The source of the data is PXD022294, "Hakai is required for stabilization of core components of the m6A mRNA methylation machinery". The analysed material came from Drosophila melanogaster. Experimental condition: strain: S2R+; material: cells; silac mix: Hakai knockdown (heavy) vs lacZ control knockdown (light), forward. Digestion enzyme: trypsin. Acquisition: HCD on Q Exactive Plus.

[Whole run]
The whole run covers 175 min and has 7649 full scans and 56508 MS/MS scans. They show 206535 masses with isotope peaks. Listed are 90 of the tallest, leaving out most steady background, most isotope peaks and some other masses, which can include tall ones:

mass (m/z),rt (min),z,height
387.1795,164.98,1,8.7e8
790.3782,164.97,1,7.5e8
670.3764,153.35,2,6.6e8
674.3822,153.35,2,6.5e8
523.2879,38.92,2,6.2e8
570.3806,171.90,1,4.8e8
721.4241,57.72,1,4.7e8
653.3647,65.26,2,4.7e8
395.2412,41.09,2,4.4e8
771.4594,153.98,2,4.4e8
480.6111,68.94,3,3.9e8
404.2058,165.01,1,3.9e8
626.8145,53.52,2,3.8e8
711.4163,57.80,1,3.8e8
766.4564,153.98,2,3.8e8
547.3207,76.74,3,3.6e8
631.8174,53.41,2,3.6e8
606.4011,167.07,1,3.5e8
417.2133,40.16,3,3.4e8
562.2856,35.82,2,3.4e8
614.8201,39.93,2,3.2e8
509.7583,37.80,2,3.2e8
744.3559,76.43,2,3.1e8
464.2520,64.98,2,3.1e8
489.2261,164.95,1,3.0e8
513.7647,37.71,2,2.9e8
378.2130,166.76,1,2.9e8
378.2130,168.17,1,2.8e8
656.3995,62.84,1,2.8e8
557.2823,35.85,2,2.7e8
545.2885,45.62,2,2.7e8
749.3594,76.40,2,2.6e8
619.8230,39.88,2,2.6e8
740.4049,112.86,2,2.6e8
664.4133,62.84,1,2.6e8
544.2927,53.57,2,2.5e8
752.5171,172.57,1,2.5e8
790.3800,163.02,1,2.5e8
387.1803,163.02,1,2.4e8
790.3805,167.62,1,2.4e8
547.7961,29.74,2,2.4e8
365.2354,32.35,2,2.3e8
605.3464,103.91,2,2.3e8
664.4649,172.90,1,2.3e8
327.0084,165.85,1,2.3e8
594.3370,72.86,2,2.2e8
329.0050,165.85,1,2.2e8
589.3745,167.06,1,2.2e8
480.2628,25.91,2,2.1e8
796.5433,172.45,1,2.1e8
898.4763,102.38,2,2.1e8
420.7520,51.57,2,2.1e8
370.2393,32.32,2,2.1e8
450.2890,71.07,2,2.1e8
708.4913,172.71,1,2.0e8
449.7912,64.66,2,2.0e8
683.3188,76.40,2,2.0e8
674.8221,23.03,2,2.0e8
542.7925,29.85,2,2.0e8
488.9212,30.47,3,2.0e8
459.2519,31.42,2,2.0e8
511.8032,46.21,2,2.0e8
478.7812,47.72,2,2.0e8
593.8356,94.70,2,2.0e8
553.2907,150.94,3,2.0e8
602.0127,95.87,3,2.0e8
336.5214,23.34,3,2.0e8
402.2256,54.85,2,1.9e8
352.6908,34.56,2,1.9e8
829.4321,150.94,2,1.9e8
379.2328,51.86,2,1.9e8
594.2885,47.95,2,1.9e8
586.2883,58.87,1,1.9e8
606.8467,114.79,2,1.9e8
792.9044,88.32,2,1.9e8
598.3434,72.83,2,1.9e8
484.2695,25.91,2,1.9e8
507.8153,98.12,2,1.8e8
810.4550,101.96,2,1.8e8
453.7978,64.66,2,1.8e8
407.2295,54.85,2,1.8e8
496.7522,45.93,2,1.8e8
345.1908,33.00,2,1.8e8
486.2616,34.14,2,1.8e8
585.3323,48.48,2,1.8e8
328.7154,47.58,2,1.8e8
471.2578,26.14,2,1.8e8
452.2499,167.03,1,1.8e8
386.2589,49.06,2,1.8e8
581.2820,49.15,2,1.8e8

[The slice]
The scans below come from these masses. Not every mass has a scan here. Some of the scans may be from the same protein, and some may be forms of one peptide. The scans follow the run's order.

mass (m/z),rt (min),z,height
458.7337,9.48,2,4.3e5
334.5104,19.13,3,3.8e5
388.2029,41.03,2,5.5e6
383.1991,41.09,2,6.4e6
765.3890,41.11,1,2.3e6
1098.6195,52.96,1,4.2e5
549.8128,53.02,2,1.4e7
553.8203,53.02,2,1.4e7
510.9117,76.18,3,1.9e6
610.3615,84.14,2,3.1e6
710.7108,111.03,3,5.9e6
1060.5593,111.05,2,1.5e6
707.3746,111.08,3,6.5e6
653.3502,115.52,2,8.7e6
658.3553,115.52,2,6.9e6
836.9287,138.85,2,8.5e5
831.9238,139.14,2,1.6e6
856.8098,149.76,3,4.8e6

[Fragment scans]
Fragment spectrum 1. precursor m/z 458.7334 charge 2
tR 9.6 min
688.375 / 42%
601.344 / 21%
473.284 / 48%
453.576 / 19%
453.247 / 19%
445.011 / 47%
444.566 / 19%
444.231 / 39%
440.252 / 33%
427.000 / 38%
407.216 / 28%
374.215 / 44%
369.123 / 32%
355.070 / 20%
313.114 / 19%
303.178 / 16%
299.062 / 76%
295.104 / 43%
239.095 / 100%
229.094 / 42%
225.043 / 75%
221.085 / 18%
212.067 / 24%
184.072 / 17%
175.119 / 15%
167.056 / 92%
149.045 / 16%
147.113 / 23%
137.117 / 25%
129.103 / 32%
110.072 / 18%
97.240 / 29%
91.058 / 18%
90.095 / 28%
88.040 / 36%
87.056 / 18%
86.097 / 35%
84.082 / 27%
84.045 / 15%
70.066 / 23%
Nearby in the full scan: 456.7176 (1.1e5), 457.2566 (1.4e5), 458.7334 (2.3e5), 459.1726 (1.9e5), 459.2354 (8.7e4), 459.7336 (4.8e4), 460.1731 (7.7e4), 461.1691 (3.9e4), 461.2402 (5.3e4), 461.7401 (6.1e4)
Peak identities: 175.119 -> y(1) +R, 303.178 -> y(3) +GA, 374.215 -> y(4) +A, 473.284 -> y(5) +V, 601.344 -> y(6) +Q, 688.375 -> y(7) +S, 229.094 -> b(2) +NN, 212.067 -> b(2)-NH3, 87.056 -> a(1), 84.045 -> Q-NH3 immonium
Proposed peptide: NNSQVAGAR
P(correct): 99%

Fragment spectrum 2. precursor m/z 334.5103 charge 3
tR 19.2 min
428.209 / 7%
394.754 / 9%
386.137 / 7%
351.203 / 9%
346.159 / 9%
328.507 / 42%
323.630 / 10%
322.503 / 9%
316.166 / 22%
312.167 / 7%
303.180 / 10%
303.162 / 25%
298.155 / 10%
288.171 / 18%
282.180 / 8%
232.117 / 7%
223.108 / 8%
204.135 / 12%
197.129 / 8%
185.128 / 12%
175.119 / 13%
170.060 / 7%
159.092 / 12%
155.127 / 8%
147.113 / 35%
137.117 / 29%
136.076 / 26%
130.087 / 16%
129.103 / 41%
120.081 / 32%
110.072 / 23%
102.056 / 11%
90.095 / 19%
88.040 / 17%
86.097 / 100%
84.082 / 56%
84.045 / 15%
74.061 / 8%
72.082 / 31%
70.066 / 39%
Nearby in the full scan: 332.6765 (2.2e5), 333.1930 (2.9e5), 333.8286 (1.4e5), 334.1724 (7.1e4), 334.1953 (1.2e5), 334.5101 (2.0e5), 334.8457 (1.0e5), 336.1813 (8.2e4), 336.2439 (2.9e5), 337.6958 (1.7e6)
Peak identities: 147.113 -> y(1) +K, 74.061 -> y(1)(2+), 204.135 -> y(2) +G, 351.203 -> y(3) +F, 428.209 -> b(7)(2+), 129.103 -> y(1)-H2O, 130.087 -> y(1)-NH3, 102.056 -> a(1), 328.507 -> prec-H2O(3+), 84.045 -> E-H2O immonium, 84.082 -> K-NH3 immonium, 86.097 -> L/I immonium, 88.040 -> D immonium, 110.072 -> H immonium, 120.081 -> F immonium
Proposed peptide: ELRDHFGK
P(correct): 85%

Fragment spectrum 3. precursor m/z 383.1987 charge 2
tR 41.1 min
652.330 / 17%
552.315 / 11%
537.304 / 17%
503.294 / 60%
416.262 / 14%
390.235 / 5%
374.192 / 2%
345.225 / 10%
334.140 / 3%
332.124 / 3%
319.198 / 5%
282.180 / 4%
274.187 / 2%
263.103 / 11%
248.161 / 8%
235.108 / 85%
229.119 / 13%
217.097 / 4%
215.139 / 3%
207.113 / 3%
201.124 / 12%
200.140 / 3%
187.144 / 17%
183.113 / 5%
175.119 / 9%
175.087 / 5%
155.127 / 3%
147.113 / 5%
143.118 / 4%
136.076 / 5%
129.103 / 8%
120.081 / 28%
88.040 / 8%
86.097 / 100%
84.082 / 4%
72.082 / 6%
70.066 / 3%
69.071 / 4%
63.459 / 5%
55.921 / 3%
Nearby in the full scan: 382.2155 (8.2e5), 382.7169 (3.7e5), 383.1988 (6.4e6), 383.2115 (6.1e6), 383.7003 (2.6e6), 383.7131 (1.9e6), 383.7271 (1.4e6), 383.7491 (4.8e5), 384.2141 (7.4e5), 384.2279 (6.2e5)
Peak identities: 175.119 -> y(1) +R, 274.187 -> y(2) +V, 345.225 -> y(3) +A, 416.262 -> y(4) +A, 503.294 -> y(5) +S, 263.103 -> b(2) +DF, 332.124 -> b(3)-H2O, 88.040 -> a(1), 235.108 -> a(2), 374.192 -> prec-H2O(2+), 72.082 -> V immonium, 120.081 -> F immonium
Proposed peptide: DFSAAVR
P(correct): 99%

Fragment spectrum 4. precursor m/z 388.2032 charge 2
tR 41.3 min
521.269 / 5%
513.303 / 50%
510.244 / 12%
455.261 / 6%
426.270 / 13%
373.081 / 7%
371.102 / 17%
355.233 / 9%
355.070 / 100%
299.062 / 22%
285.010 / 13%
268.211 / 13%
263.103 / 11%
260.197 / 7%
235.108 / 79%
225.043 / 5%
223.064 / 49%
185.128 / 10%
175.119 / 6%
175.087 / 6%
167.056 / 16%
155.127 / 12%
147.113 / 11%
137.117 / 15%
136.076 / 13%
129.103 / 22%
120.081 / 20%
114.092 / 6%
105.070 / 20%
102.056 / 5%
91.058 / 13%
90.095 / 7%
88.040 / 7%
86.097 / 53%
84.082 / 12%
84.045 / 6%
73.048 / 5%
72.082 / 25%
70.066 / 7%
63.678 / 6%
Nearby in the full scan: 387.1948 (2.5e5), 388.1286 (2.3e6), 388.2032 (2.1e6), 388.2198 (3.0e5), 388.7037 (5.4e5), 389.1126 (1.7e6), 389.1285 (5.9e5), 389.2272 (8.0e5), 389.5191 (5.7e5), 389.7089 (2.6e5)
Against scan 3, the neutral mass is about 10.01 Da heavier. Shared peaks include scan 3's b(2). Moved by the same mass: scan 3's y(1) to 185.128, y(3) to 355.233, y(4) to 426.270, y(5) to 513.303.
Peak identities: 185.128 -> y(1) +R[+10.0083], 355.233 -> y(3) +AV, 426.270 -> y(4) +A, 513.303 -> y(5) +S, 263.103 -> b(2) +DF, 88.040 -> a(1), 235.108 -> a(2), 72.082 -> V immonium, 120.081 -> F immonium
Proposed peptide: DFSAAVR[+10.0083]
P(correct): 98%

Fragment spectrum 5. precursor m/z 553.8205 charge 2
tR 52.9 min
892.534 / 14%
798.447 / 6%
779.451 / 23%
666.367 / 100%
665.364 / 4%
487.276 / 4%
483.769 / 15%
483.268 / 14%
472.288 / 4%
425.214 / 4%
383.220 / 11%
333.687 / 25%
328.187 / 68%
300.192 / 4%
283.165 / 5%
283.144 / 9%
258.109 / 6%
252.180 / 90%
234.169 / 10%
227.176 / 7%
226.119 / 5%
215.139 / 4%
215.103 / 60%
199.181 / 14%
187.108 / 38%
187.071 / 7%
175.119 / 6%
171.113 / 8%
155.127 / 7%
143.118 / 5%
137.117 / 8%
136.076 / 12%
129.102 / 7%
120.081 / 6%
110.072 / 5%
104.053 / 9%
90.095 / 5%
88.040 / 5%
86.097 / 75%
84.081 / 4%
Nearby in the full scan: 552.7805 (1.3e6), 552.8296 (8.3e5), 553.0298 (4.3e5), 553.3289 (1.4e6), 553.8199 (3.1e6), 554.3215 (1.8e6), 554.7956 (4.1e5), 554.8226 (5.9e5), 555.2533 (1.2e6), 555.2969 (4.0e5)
Peak identities: 155.127 -> y(1) +K[+8.0142], 666.367 -> y(6), 333.687 -> y(6)(2+), 779.451 -> y(7) +I, 892.534 -> y(8) +I, 215.103 -> b(2) +DV, 328.187 -> b(3) +I, 137.117 -> y(1)-H2O, 88.040 -> a(1), 187.108 -> a(2), 300.192 -> a(3), 199.181 -> II-CO internal, 226.119 -> PQ internal, 227.176 -> II internal, 425.214 -> PQAQ internal, 86.097 -> L/I immonium
Proposed peptide: DVIIPQAQSK[+8.0142]
P(correct): 70%

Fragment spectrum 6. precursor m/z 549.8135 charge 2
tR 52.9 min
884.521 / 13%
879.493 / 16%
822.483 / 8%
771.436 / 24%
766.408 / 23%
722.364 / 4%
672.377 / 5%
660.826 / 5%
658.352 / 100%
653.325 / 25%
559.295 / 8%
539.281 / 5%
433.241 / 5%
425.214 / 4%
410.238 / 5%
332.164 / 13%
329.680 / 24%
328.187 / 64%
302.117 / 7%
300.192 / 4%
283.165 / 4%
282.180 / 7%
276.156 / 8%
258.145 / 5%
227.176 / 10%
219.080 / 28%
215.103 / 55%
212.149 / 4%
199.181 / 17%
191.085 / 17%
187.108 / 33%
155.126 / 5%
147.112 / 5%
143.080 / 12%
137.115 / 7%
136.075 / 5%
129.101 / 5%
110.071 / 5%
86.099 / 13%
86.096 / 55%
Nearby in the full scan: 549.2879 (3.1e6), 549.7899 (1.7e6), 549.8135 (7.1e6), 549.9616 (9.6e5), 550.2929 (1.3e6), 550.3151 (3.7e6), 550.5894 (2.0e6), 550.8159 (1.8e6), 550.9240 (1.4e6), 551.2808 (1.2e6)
Peak identities: 147.112 -> y(1) +K, 433.241 -> y(4) +AQS, 658.352 -> y(6) +PQ, 329.680 -> y(6)(2+), 771.436 -> y(7) +I, 884.521 -> y(8) +I, 215.103 -> b(2) +DV, 328.187 -> b(3) +I, 129.101 -> y(1)-H2O, 187.108 -> a(2), 300.192 -> a(3), 199.181 -> II-CO internal, 227.176 -> II internal, 410.238 -> IPQA internal, 425.214 -> PQAQ internal, 86.096 -> L/I immonium
Proposed peptide: DVIIPQAQSK
P(correct): 99%

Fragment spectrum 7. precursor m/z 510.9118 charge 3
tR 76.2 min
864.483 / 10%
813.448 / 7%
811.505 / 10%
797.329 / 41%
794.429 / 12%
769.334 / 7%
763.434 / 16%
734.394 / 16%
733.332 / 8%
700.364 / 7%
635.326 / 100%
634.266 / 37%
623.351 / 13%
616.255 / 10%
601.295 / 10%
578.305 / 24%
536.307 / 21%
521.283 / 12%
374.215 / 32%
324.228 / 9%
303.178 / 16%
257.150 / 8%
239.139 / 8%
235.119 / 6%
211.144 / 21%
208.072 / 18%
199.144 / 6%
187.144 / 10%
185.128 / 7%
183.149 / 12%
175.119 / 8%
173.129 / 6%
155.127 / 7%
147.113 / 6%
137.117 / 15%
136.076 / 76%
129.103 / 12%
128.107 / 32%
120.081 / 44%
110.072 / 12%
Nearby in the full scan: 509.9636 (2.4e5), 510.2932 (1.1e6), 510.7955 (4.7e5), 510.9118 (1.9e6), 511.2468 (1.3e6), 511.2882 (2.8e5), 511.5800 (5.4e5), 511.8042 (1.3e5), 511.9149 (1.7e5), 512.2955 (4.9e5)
Peak identities: 175.119 -> y(1) +R, 303.178 -> y(3) +AG, 374.215 -> y(4) +A, 521.283 -> y(5) +F, 578.305 -> y(6) +G, 635.326 -> y(7) +G, 734.394 -> y(8) +V, 634.266 -> b(5), 797.329 -> b(6) +Y, 616.255 -> b(5)-H2O, 733.332 -> b(6)-CH4SO, 769.334 -> a(6), 110.072 -> H immonium, 120.081 -> F immonium, 136.076 -> Y immonium
Proposed peptide: HM[+15.9949]TTFYVGGFAAGR
P(correct): 99%

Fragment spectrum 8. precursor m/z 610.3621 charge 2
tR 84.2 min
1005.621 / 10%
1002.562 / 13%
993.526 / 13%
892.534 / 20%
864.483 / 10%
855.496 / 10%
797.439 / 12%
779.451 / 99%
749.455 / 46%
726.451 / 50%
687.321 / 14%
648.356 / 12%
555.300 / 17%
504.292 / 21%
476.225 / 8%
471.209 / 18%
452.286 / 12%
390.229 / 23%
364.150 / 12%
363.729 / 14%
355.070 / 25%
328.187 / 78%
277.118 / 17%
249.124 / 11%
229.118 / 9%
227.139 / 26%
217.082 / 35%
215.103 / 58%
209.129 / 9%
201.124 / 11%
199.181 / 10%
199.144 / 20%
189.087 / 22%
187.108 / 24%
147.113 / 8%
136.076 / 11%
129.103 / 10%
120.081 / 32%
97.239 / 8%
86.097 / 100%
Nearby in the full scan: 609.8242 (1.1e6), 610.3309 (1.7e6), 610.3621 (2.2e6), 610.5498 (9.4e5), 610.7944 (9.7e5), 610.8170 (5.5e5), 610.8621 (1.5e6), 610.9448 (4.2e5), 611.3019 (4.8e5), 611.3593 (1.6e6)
Compared with scan 6, the neutral mass is about 121.10 Da heavier. The peaks in common include scan 6's b(2) and b(3). Shifted by that mass, divided by the ion's charge: scan 6's y(6) to 779.451 (y(7) here), y(6)(2+) to 390.229 (y(7)(2+) here), y(7) to 892.534 (y(8) here), y(8) to 1005.621 (y(9) here).
Peak identities: 779.451 -> y(7), 390.229 -> y(7)(2+), 892.534 -> y(8) +I, 1005.621 -> y(9) +I, 215.103 -> b(2) +DV, 328.187 -> b(3) +I, 187.108 -> a(2), 452.286 -> IIPQ internal, 648.356 -> PQAQSK[+8.0142] internal, 86.097 -> L/I immonium
Proposed peptide: DVIIPQAQSK[+8.0142]L
P(correct): 55%

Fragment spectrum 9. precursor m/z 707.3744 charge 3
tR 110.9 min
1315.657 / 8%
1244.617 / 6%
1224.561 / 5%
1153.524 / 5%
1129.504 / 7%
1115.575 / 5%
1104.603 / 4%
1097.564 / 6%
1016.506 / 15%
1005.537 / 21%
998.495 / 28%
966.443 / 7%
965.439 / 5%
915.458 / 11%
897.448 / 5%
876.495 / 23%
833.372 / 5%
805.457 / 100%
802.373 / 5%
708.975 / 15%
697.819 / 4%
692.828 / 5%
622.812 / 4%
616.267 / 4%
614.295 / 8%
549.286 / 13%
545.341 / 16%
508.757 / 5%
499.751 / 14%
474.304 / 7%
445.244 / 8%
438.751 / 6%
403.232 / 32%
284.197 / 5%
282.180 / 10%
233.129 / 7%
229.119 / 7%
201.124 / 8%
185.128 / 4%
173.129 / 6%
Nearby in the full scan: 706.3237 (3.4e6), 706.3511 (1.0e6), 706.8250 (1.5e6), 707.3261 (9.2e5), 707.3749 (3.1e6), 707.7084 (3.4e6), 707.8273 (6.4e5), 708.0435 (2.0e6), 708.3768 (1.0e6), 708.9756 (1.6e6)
Peak identities: 474.304 -> y(4), 545.341 -> y(5) +A, 805.457 -> y(7) +PY, 403.232 -> y(7)(2+), 876.495 -> y(8) +A, 438.751 -> y(8)(2+), 1005.537 -> y(9) +E, 1104.603 -> y(10) +V, 614.295 -> b(5), 802.373 -> b(7) +ST, 915.458 -> b(8) +L, 1016.506 -> b(9) +T, 508.757 -> b(9)(2+), 1115.575 -> b(10) +V, 1244.617 -> b(11) +E, 622.812 -> b(11)(2+), 1315.657 -> b(12) +A, 897.448 -> b(8)-H2O, 998.495 -> b(9)-H2O, 499.751 -> b(9)-H2O(2+), 1097.564 -> b(10)-H2O, 549.286 -> b(10)-H2O(2+), 173.129 -> TV-CO internal, 201.124 -> TV internal, 229.119 -> VE internal
Proposed peptide: YVDHVSTLTVEAPYASVLR
P(correct): 99%

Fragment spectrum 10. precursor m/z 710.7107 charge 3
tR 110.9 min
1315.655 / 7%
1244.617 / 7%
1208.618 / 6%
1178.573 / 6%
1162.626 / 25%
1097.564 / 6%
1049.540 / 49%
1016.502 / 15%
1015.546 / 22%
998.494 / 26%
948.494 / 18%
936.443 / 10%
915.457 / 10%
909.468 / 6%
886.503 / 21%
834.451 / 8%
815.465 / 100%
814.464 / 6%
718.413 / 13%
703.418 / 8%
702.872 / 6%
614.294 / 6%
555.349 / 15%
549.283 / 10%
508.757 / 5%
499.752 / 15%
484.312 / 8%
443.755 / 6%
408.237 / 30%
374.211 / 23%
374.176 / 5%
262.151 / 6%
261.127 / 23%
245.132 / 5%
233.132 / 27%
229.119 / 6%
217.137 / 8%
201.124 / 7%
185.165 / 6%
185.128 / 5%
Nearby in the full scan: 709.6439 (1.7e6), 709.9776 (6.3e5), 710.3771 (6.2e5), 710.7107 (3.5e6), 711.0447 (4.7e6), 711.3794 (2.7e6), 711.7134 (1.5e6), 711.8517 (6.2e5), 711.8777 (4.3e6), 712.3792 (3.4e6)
Relative to scan 9, this peptide measures about 10.01 Da heavier. Recurring here: scan 9's b(5), b(8), b(9), b(9)(2+), b(11) and b(12). Shifted by that mass, divided by the ion's charge: scan 9's y(4) to 484.312, y(5) to 555.349, y(7) to 815.465, y(7)(2+) to 408.237, y(8) to 886.503.
Peak identities: 185.128 -> y(1) +R[+10.0083], 484.312 -> y(4) +SVL, 555.349 -> y(5) +A, 718.413 -> y(6) +Y, 815.465 -> y(7) +P, 408.237 -> y(7)(2+), 886.503 -> y(8) +A, 443.755 -> y(8)(2+), 1015.546 -> y(9) +E, 614.294 -> b(5), 915.457 -> b(8) +STL, 1016.502 -> b(9) +T, 508.757 -> b(9)(2+), 1244.617 -> b(11) +VE, 1315.655 -> b(12) +A, 998.494 -> b(9)-H2O, 499.752 -> b(9)-H2O(2+), 1097.564 -> b(10)-H2O, 549.283 -> b(10)-H2O(2+), 201.124 -> TV internal, 229.119 -> VE internal
Proposed peptide: YVDHVSTLTVEAPYASVLR[+10.0083]
P(correct): 99%

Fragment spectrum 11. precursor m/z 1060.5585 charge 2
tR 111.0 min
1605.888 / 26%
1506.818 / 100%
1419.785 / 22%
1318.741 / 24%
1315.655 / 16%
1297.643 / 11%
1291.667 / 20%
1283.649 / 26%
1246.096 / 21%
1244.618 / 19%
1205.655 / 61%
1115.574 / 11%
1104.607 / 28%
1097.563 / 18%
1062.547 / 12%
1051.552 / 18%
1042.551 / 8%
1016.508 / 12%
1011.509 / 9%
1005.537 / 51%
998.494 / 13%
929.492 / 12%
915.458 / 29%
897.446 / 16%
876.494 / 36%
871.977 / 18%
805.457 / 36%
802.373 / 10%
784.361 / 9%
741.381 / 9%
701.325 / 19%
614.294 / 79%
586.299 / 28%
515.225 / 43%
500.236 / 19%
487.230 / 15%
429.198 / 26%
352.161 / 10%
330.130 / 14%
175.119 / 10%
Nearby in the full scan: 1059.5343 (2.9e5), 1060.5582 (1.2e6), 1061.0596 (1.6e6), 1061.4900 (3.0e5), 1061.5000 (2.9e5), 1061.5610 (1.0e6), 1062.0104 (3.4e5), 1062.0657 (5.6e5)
Same neutral mass as scan 9, in a different charge state and at about the same time. The peaks in common include that scan's b(9), b(10), b(11), b(12), y(7), y(8), y(9) and y(10).
Peak identities: 175.119 -> y(1) +R, 805.457 -> y(7), 876.494 -> y(8) +A, 1005.537 -> y(9) +E, 1104.607 -> y(10) +V, 1205.655 -> y(11) +T, 1318.741 -> y(12) +L, 1419.785 -> y(13) +T, 1506.818 -> y(14) +S, 1605.888 -> y(15) +V, 871.977 -> y(16)(2+) +H, 929.492 -> y(17)(2+) +D, 515.225 -> b(4), 614.294 -> b(5) +V, 701.325 -> b(6) +S, 802.373 -> b(7) +T, 915.458 -> b(8) +L, 1016.508 -> b(9) +T, 1115.574 -> b(10) +V, 1244.618 -> b(11) +E, 1315.655 -> b(12) +A, 784.361 -> b(7)-H2O, 897.446 -> b(8)-H2O, 998.494 -> b(9)-H2O, 1097.563 -> b(10)-H2O, 1297.643 -> b(12)-H2O, 487.230 -> a(4), 586.299 -> a(5), 1051.552 -> prec-H2O(2+), 352.161 -> VDH internal
Proposed peptide: YVDHVSTLTVEAPYASVLR
P(correct): 99%

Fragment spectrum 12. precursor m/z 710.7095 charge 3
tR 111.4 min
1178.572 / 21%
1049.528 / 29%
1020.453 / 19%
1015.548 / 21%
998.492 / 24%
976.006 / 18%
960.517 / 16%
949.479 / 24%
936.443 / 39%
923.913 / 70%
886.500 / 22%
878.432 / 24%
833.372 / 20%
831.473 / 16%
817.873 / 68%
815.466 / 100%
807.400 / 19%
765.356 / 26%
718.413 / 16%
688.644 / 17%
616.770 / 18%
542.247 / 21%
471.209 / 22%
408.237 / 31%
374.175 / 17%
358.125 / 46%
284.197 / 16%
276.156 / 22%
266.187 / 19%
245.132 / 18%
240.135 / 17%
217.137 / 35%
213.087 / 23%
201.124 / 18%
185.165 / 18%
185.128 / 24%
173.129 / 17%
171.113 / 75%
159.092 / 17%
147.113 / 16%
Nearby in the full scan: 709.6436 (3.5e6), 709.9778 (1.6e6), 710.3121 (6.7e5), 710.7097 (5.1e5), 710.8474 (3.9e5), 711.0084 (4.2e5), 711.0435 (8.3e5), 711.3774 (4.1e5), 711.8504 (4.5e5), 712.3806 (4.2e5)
Same precursor as scan 10 and at about the same time. The peaks in common include scan 10's y(1), y(6), y(7), y(7)(2+), y(8) and y(9).
Peak identities: 185.128 -> y(1) +R[+10.0083], 718.413 -> y(6), 815.466 -> y(7) +P, 408.237 -> y(7)(2+), 886.500 -> y(8) +A, 1015.548 -> y(9) +E, 245.132 -> b(2)-H2O, 998.492 -> b(9)-H2O
Proposed peptide: YVDHVSTLTVEAPYASVLR[+10.0083]
P(correct): 90%

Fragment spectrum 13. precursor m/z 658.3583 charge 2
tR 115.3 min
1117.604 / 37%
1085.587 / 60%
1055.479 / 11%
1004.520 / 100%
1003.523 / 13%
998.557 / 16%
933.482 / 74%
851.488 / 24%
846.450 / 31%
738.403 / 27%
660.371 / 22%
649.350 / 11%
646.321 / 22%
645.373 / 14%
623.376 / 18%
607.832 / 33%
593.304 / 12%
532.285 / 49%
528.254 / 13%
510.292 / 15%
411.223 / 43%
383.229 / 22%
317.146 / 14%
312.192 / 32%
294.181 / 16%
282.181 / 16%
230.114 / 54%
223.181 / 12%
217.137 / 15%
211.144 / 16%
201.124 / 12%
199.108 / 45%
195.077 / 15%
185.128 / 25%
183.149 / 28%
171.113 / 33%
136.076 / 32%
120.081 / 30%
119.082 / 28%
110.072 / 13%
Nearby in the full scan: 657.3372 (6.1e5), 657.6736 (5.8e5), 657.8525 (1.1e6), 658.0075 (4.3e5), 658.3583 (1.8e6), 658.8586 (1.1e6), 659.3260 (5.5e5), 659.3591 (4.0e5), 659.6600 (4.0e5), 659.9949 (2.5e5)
Peak identities: 185.128 -> y(1) +R[+10.0083], 660.371 -> y(5), 846.450 -> y(6) +W, 933.482 -> y(7) +S, 1004.520 -> y(8) +A, 1117.604 -> y(9) +I, 607.832 -> y(10)(2+) +P, 199.108 -> b(2) +TP, 312.192 -> b(3) +I, 383.229 -> b(4) +A, 294.181 -> b(3)-H2O, 171.113 -> a(2), 649.350 -> prec-H2O(2+), 183.149 -> PI-CO internal, 201.124 -> SL internal, 211.144 -> PI internal, 282.181 -> PIA internal, 120.081 -> F immonium
Proposed peptide: TPIASWQFSLR[+10.0083]
P(correct): 99%

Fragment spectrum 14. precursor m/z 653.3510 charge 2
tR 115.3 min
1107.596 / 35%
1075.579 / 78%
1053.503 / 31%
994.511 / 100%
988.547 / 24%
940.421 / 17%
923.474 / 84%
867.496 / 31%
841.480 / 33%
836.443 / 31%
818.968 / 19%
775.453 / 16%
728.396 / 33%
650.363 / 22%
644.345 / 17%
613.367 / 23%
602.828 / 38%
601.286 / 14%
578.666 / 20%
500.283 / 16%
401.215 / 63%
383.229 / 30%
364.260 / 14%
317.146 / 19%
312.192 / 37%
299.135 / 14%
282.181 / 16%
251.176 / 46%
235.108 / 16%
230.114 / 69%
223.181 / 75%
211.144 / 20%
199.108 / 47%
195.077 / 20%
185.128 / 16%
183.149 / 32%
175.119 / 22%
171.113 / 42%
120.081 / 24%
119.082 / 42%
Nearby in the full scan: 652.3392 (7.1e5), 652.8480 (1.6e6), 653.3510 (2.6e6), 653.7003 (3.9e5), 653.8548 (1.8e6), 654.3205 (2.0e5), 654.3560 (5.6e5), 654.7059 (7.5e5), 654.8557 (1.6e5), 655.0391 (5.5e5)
Relative to scan 13, this peptide measures about 10.01 Da lighter. Recurring here: that scan's b(2), b(3) and b(4). Shifted by that mass: scan 13's y(1) to 175.119, y(5) to 650.363, y(6) to 836.443, y(7) to 923.474, y(8) to 994.511.
Peak identities: 175.119 -> y(1) +R, 650.363 -> y(5), 836.443 -> y(6) +W, 923.474 -> y(7) +S, 994.511 -> y(8) +A, 1107.596 -> y(9) +I, 602.828 -> y(10)(2+) +P, 199.108 -> b(2) +TP, 312.192 -> b(3) +I, 383.229 -> b(4) +A, 171.113 -> a(2), 644.345 -> prec-H2O(2+), 282.181 -> PIA internal, 120.081 -> F immonium
Proposed peptide: TPIASWQFSLR
P(correct): 99%
Looks chimeric with: TQSFLDLVPER (2+), giving 230.114 -> b(2), 317.146 -> b(3), 401.215 -> y(3), 500.283 -> y(4), 613.367 -> y(5), 728.396 -> y(6), 841.480 -> y(7), 988.547 -> y(8), 1075.579 -> y(9)

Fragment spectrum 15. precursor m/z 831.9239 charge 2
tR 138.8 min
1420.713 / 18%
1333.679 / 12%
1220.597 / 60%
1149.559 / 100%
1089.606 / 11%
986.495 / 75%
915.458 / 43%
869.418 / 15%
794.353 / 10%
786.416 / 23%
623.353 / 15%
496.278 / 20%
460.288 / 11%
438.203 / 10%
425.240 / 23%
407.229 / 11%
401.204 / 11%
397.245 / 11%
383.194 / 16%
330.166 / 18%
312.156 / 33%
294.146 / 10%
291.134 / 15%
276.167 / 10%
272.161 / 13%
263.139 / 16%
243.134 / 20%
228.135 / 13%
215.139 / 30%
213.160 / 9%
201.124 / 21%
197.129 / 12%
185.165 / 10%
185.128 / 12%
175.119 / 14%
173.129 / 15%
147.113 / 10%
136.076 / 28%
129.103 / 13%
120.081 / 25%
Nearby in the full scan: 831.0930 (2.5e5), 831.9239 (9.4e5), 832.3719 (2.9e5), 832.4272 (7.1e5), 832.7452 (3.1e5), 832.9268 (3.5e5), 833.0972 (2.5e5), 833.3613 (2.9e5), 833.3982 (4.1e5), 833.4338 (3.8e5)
Peak identities: 175.119 -> y(1) +R, 276.167 -> y(2) +T, 460.288 -> y(4) +AL, 623.353 -> y(5) +Y, 786.416 -> y(6) +Y, 915.458 -> y(7) +E, 986.495 -> y(8) +A, 1149.559 -> y(9) +Y, 1220.597 -> y(10) +A, 1333.679 -> y(11) +L, 1420.713 -> y(12) +S, 243.134 -> b(2) +EL, 330.166 -> b(3) +S, 312.156 -> b(3)-H2O, 425.240 -> b(4)-H2O, 496.278 -> b(5)-H2O, 215.139 -> a(2), 173.129 -> LS-CO internal, 185.128 -> LA internal, 201.124 -> LS internal, 272.161 -> SLA internal, 136.076 -> Y immonium
Proposed peptide: ELSLAYAEYYALTR
P(correct): 99%

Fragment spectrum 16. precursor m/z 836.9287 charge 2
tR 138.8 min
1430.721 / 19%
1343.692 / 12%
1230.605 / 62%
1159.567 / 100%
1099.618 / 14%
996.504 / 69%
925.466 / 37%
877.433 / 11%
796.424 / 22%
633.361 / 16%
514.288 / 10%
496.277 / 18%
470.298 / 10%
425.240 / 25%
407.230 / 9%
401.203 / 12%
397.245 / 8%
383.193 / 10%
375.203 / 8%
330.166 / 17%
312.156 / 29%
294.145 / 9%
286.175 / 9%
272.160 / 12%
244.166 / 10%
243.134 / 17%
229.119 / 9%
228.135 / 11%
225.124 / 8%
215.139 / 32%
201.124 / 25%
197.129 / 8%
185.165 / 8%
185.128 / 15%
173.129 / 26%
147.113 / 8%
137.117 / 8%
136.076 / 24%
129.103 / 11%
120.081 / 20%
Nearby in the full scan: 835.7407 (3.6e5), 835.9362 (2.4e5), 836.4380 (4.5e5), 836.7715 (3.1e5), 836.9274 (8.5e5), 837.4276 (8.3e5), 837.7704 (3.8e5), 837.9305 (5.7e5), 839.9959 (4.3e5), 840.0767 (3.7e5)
Compared with scan 15, this peptide measures about 10.01 Da heavier. The peaks in common include that scan's b(2) and b(3). Shifted by that mass: that scan's y(1) to 185.128, y(2) to 286.175, y(4) to 470.298, y(5) to 633.361, y(6) to 796.424.
Peak identities: 185.128 -> y(1) +R[+10.0083], 286.175 -> y(2) +T, 470.298 -> y(4) +AL, 633.361 -> y(5) +Y, 796.424 -> y(6) +Y, 925.466 -> y(7) +E, 996.504 -> y(8) +A, 1159.567 -> y(9) +Y, 1230.605 -> y(10) +A, 1343.692 -> y(11) +L, 1430.721 -> y(12) +S, 243.134 -> b(2) +EL, 330.166 -> b(3) +S, 514.288 -> b(5) +LA, 877.433 -> b(8) +YAE, 225.124 -> b(2)-H2O, 312.156 -> b(3)-H2O, 425.240 -> b(4)-H2O, 496.277 -> b(5)-H2O, 215.139 -> a(2), 173.129 -> LS-CO internal, 201.124 -> LS internal, 272.160 -> SLA internal, 136.076 -> Y immonium
Proposed peptide: ELSLAYAEYYALTR[+10.0083]
P(correct): 99%

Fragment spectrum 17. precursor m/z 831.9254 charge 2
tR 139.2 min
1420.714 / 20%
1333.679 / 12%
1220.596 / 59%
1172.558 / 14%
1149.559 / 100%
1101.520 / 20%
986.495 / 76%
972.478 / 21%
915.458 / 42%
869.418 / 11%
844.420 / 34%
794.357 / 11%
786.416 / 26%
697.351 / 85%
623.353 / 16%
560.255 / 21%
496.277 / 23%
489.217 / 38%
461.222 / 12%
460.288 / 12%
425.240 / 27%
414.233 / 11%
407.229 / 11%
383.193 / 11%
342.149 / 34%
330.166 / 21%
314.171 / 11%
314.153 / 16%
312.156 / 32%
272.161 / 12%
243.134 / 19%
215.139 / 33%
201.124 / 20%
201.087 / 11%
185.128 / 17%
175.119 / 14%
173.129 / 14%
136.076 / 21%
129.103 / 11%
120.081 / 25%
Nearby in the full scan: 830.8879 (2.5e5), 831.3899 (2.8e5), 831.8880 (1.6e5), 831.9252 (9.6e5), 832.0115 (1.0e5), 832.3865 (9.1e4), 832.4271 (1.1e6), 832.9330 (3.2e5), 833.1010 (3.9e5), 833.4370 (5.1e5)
The same precursor as scan 15 and at about the same time. Shared peaks include that scan's y(5), y(6), y(7), y(8), y(9), y(10), y(11) and y(12).
Peak identities: 175.119 -> y(1) +R, 460.288 -> y(4) +ALT, 623.353 -> y(5) +Y, 786.416 -> y(6) +Y, 915.458 -> y(7) +E, 986.495 -> y(8) +A, 1149.559 -> y(9) +Y, 1220.596 -> y(10) +A, 1333.679 -> y(11) +L, 1420.714 -> y(12) +S, 243.134 -> b(2) +EL, 330.166 -> b(3) +S, 312.156 -> b(3)-H2O, 425.240 -> b(4)-H2O, 496.277 -> b(5)-H2O, 215.139 -> a(2), 173.129 -> LS-CO internal, 185.128 -> LA internal, 201.087 -> AE internal, 201.124 -> LS internal, 272.161 -> SLA internal, 136.076 -> Y immonium
Proposed peptide: ELSLAYAEYYALTR
P(correct): 99%

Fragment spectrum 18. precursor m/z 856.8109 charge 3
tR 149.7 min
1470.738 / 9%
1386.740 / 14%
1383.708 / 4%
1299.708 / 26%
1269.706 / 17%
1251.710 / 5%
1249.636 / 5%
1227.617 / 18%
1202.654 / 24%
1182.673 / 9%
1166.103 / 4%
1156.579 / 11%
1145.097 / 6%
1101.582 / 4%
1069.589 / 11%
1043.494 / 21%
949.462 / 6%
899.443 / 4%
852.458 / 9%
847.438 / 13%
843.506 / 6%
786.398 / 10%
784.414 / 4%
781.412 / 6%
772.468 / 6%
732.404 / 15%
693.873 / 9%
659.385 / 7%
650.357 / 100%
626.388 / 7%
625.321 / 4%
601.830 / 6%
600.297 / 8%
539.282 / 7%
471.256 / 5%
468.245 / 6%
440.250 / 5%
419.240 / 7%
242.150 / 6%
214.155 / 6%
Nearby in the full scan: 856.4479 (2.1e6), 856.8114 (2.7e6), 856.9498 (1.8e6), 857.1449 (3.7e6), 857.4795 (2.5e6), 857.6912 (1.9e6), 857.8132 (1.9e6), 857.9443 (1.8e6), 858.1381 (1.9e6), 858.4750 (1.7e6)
Peak identities: 659.385 -> y(6), 772.468 -> y(7) +L, 843.506 -> y(8) +A, 1202.654 -> y(11) +PDF, 601.830 -> y(11)(2+), 1299.708 -> y(12) +P, 650.357 -> y(12)(2+), 1386.740 -> y(13) +S, 693.873 -> y(13)(2+), 626.388 -> b(6), 1069.589 -> b(11), 1182.673 -> b(12) +I, 1269.706 -> b(13) +S, 732.404 -> b(15)(2+) +PP, 781.412 -> b(16)-NH3(2+)
Proposed peptide: LKDVAVSVADAISPPDFALNSVIAR
P(correct): 90%

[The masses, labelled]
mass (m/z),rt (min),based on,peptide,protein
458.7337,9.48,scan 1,NNSQVAGAR,Acyl-coenzyme A oxidase (Q95TH0)
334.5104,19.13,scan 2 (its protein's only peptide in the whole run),ELRDHFGK,sqd (rests on one peptide)
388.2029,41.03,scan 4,DFSAAVR[+10.0083],Acyl-coenzyme A oxidase (Q95TH0)
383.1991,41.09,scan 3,DFSAAVR,Acyl-coenzyme A oxidase (Q95TH0)
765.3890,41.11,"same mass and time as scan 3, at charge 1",DFSAAVR,Acyl-coenzyme A oxidase (Q95TH0)
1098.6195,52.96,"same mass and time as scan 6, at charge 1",DVIIPQAQSK,Acyl-coenzyme A oxidase (Q95TH0)
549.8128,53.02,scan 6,DVIIPQAQSK,Acyl-coenzyme A oxidase (Q95TH0)
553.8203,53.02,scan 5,DVIIPQAQSK[+8.0142] (uncertain),"Acyl-coenzyme A oxidase (Q95TH0), if the peptide is right"
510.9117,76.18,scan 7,HM[+15.9949]TTFYVGGFAAGR,Acyl-coenzyme A oxidase (Q95TH0)
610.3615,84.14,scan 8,DVIIPQAQSK[+8.0142]L (uncertain),"Acyl-coenzyme A oxidase (Q95TH0), if the peptide is right"
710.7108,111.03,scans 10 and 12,YVDHVSTLTVEAPYASVLR[+10.0083],Acyl-coenzyme A oxidase (Q95TH0)
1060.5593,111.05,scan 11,YVDHVSTLTVEAPYASVLR,Acyl-coenzyme A oxidase (Q95TH0)
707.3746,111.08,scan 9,YVDHVSTLTVEAPYASVLR,Acyl-coenzyme A oxidase (Q95TH0)
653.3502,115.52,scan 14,TPIASWQFSLR,Acyl-coenzyme A oxidase (Q95TH0)
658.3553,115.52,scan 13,TPIASWQFSLR[+10.0083],Acyl-coenzyme A oxidase (Q95TH0)
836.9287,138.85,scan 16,ELSLAYAEYYALTR[+10.0083],Acyl-coenzyme A oxidase (Q95TH0)
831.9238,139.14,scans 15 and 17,ELSLAYAEYYALTR,Acyl-coenzyme A oxidase (Q95TH0)
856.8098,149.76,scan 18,LKDVAVSVADAISPPDFALNSVIAR,Acyl-coenzyme A oxidase (Q95TH0)

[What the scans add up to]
- Scans 1, 3, 4, 6, 7, 9, 10, 11, 12, 13, 14, 15, 16, 17 and 18: 8 peptides of Acyl-coenzyme A oxidase (CG17544, Q95TH0). These scans cover residues 504-514, 546-587, 601-621, 631-655 and 683-692 of its 693 residues. Scans 5 and 8 may belong here too.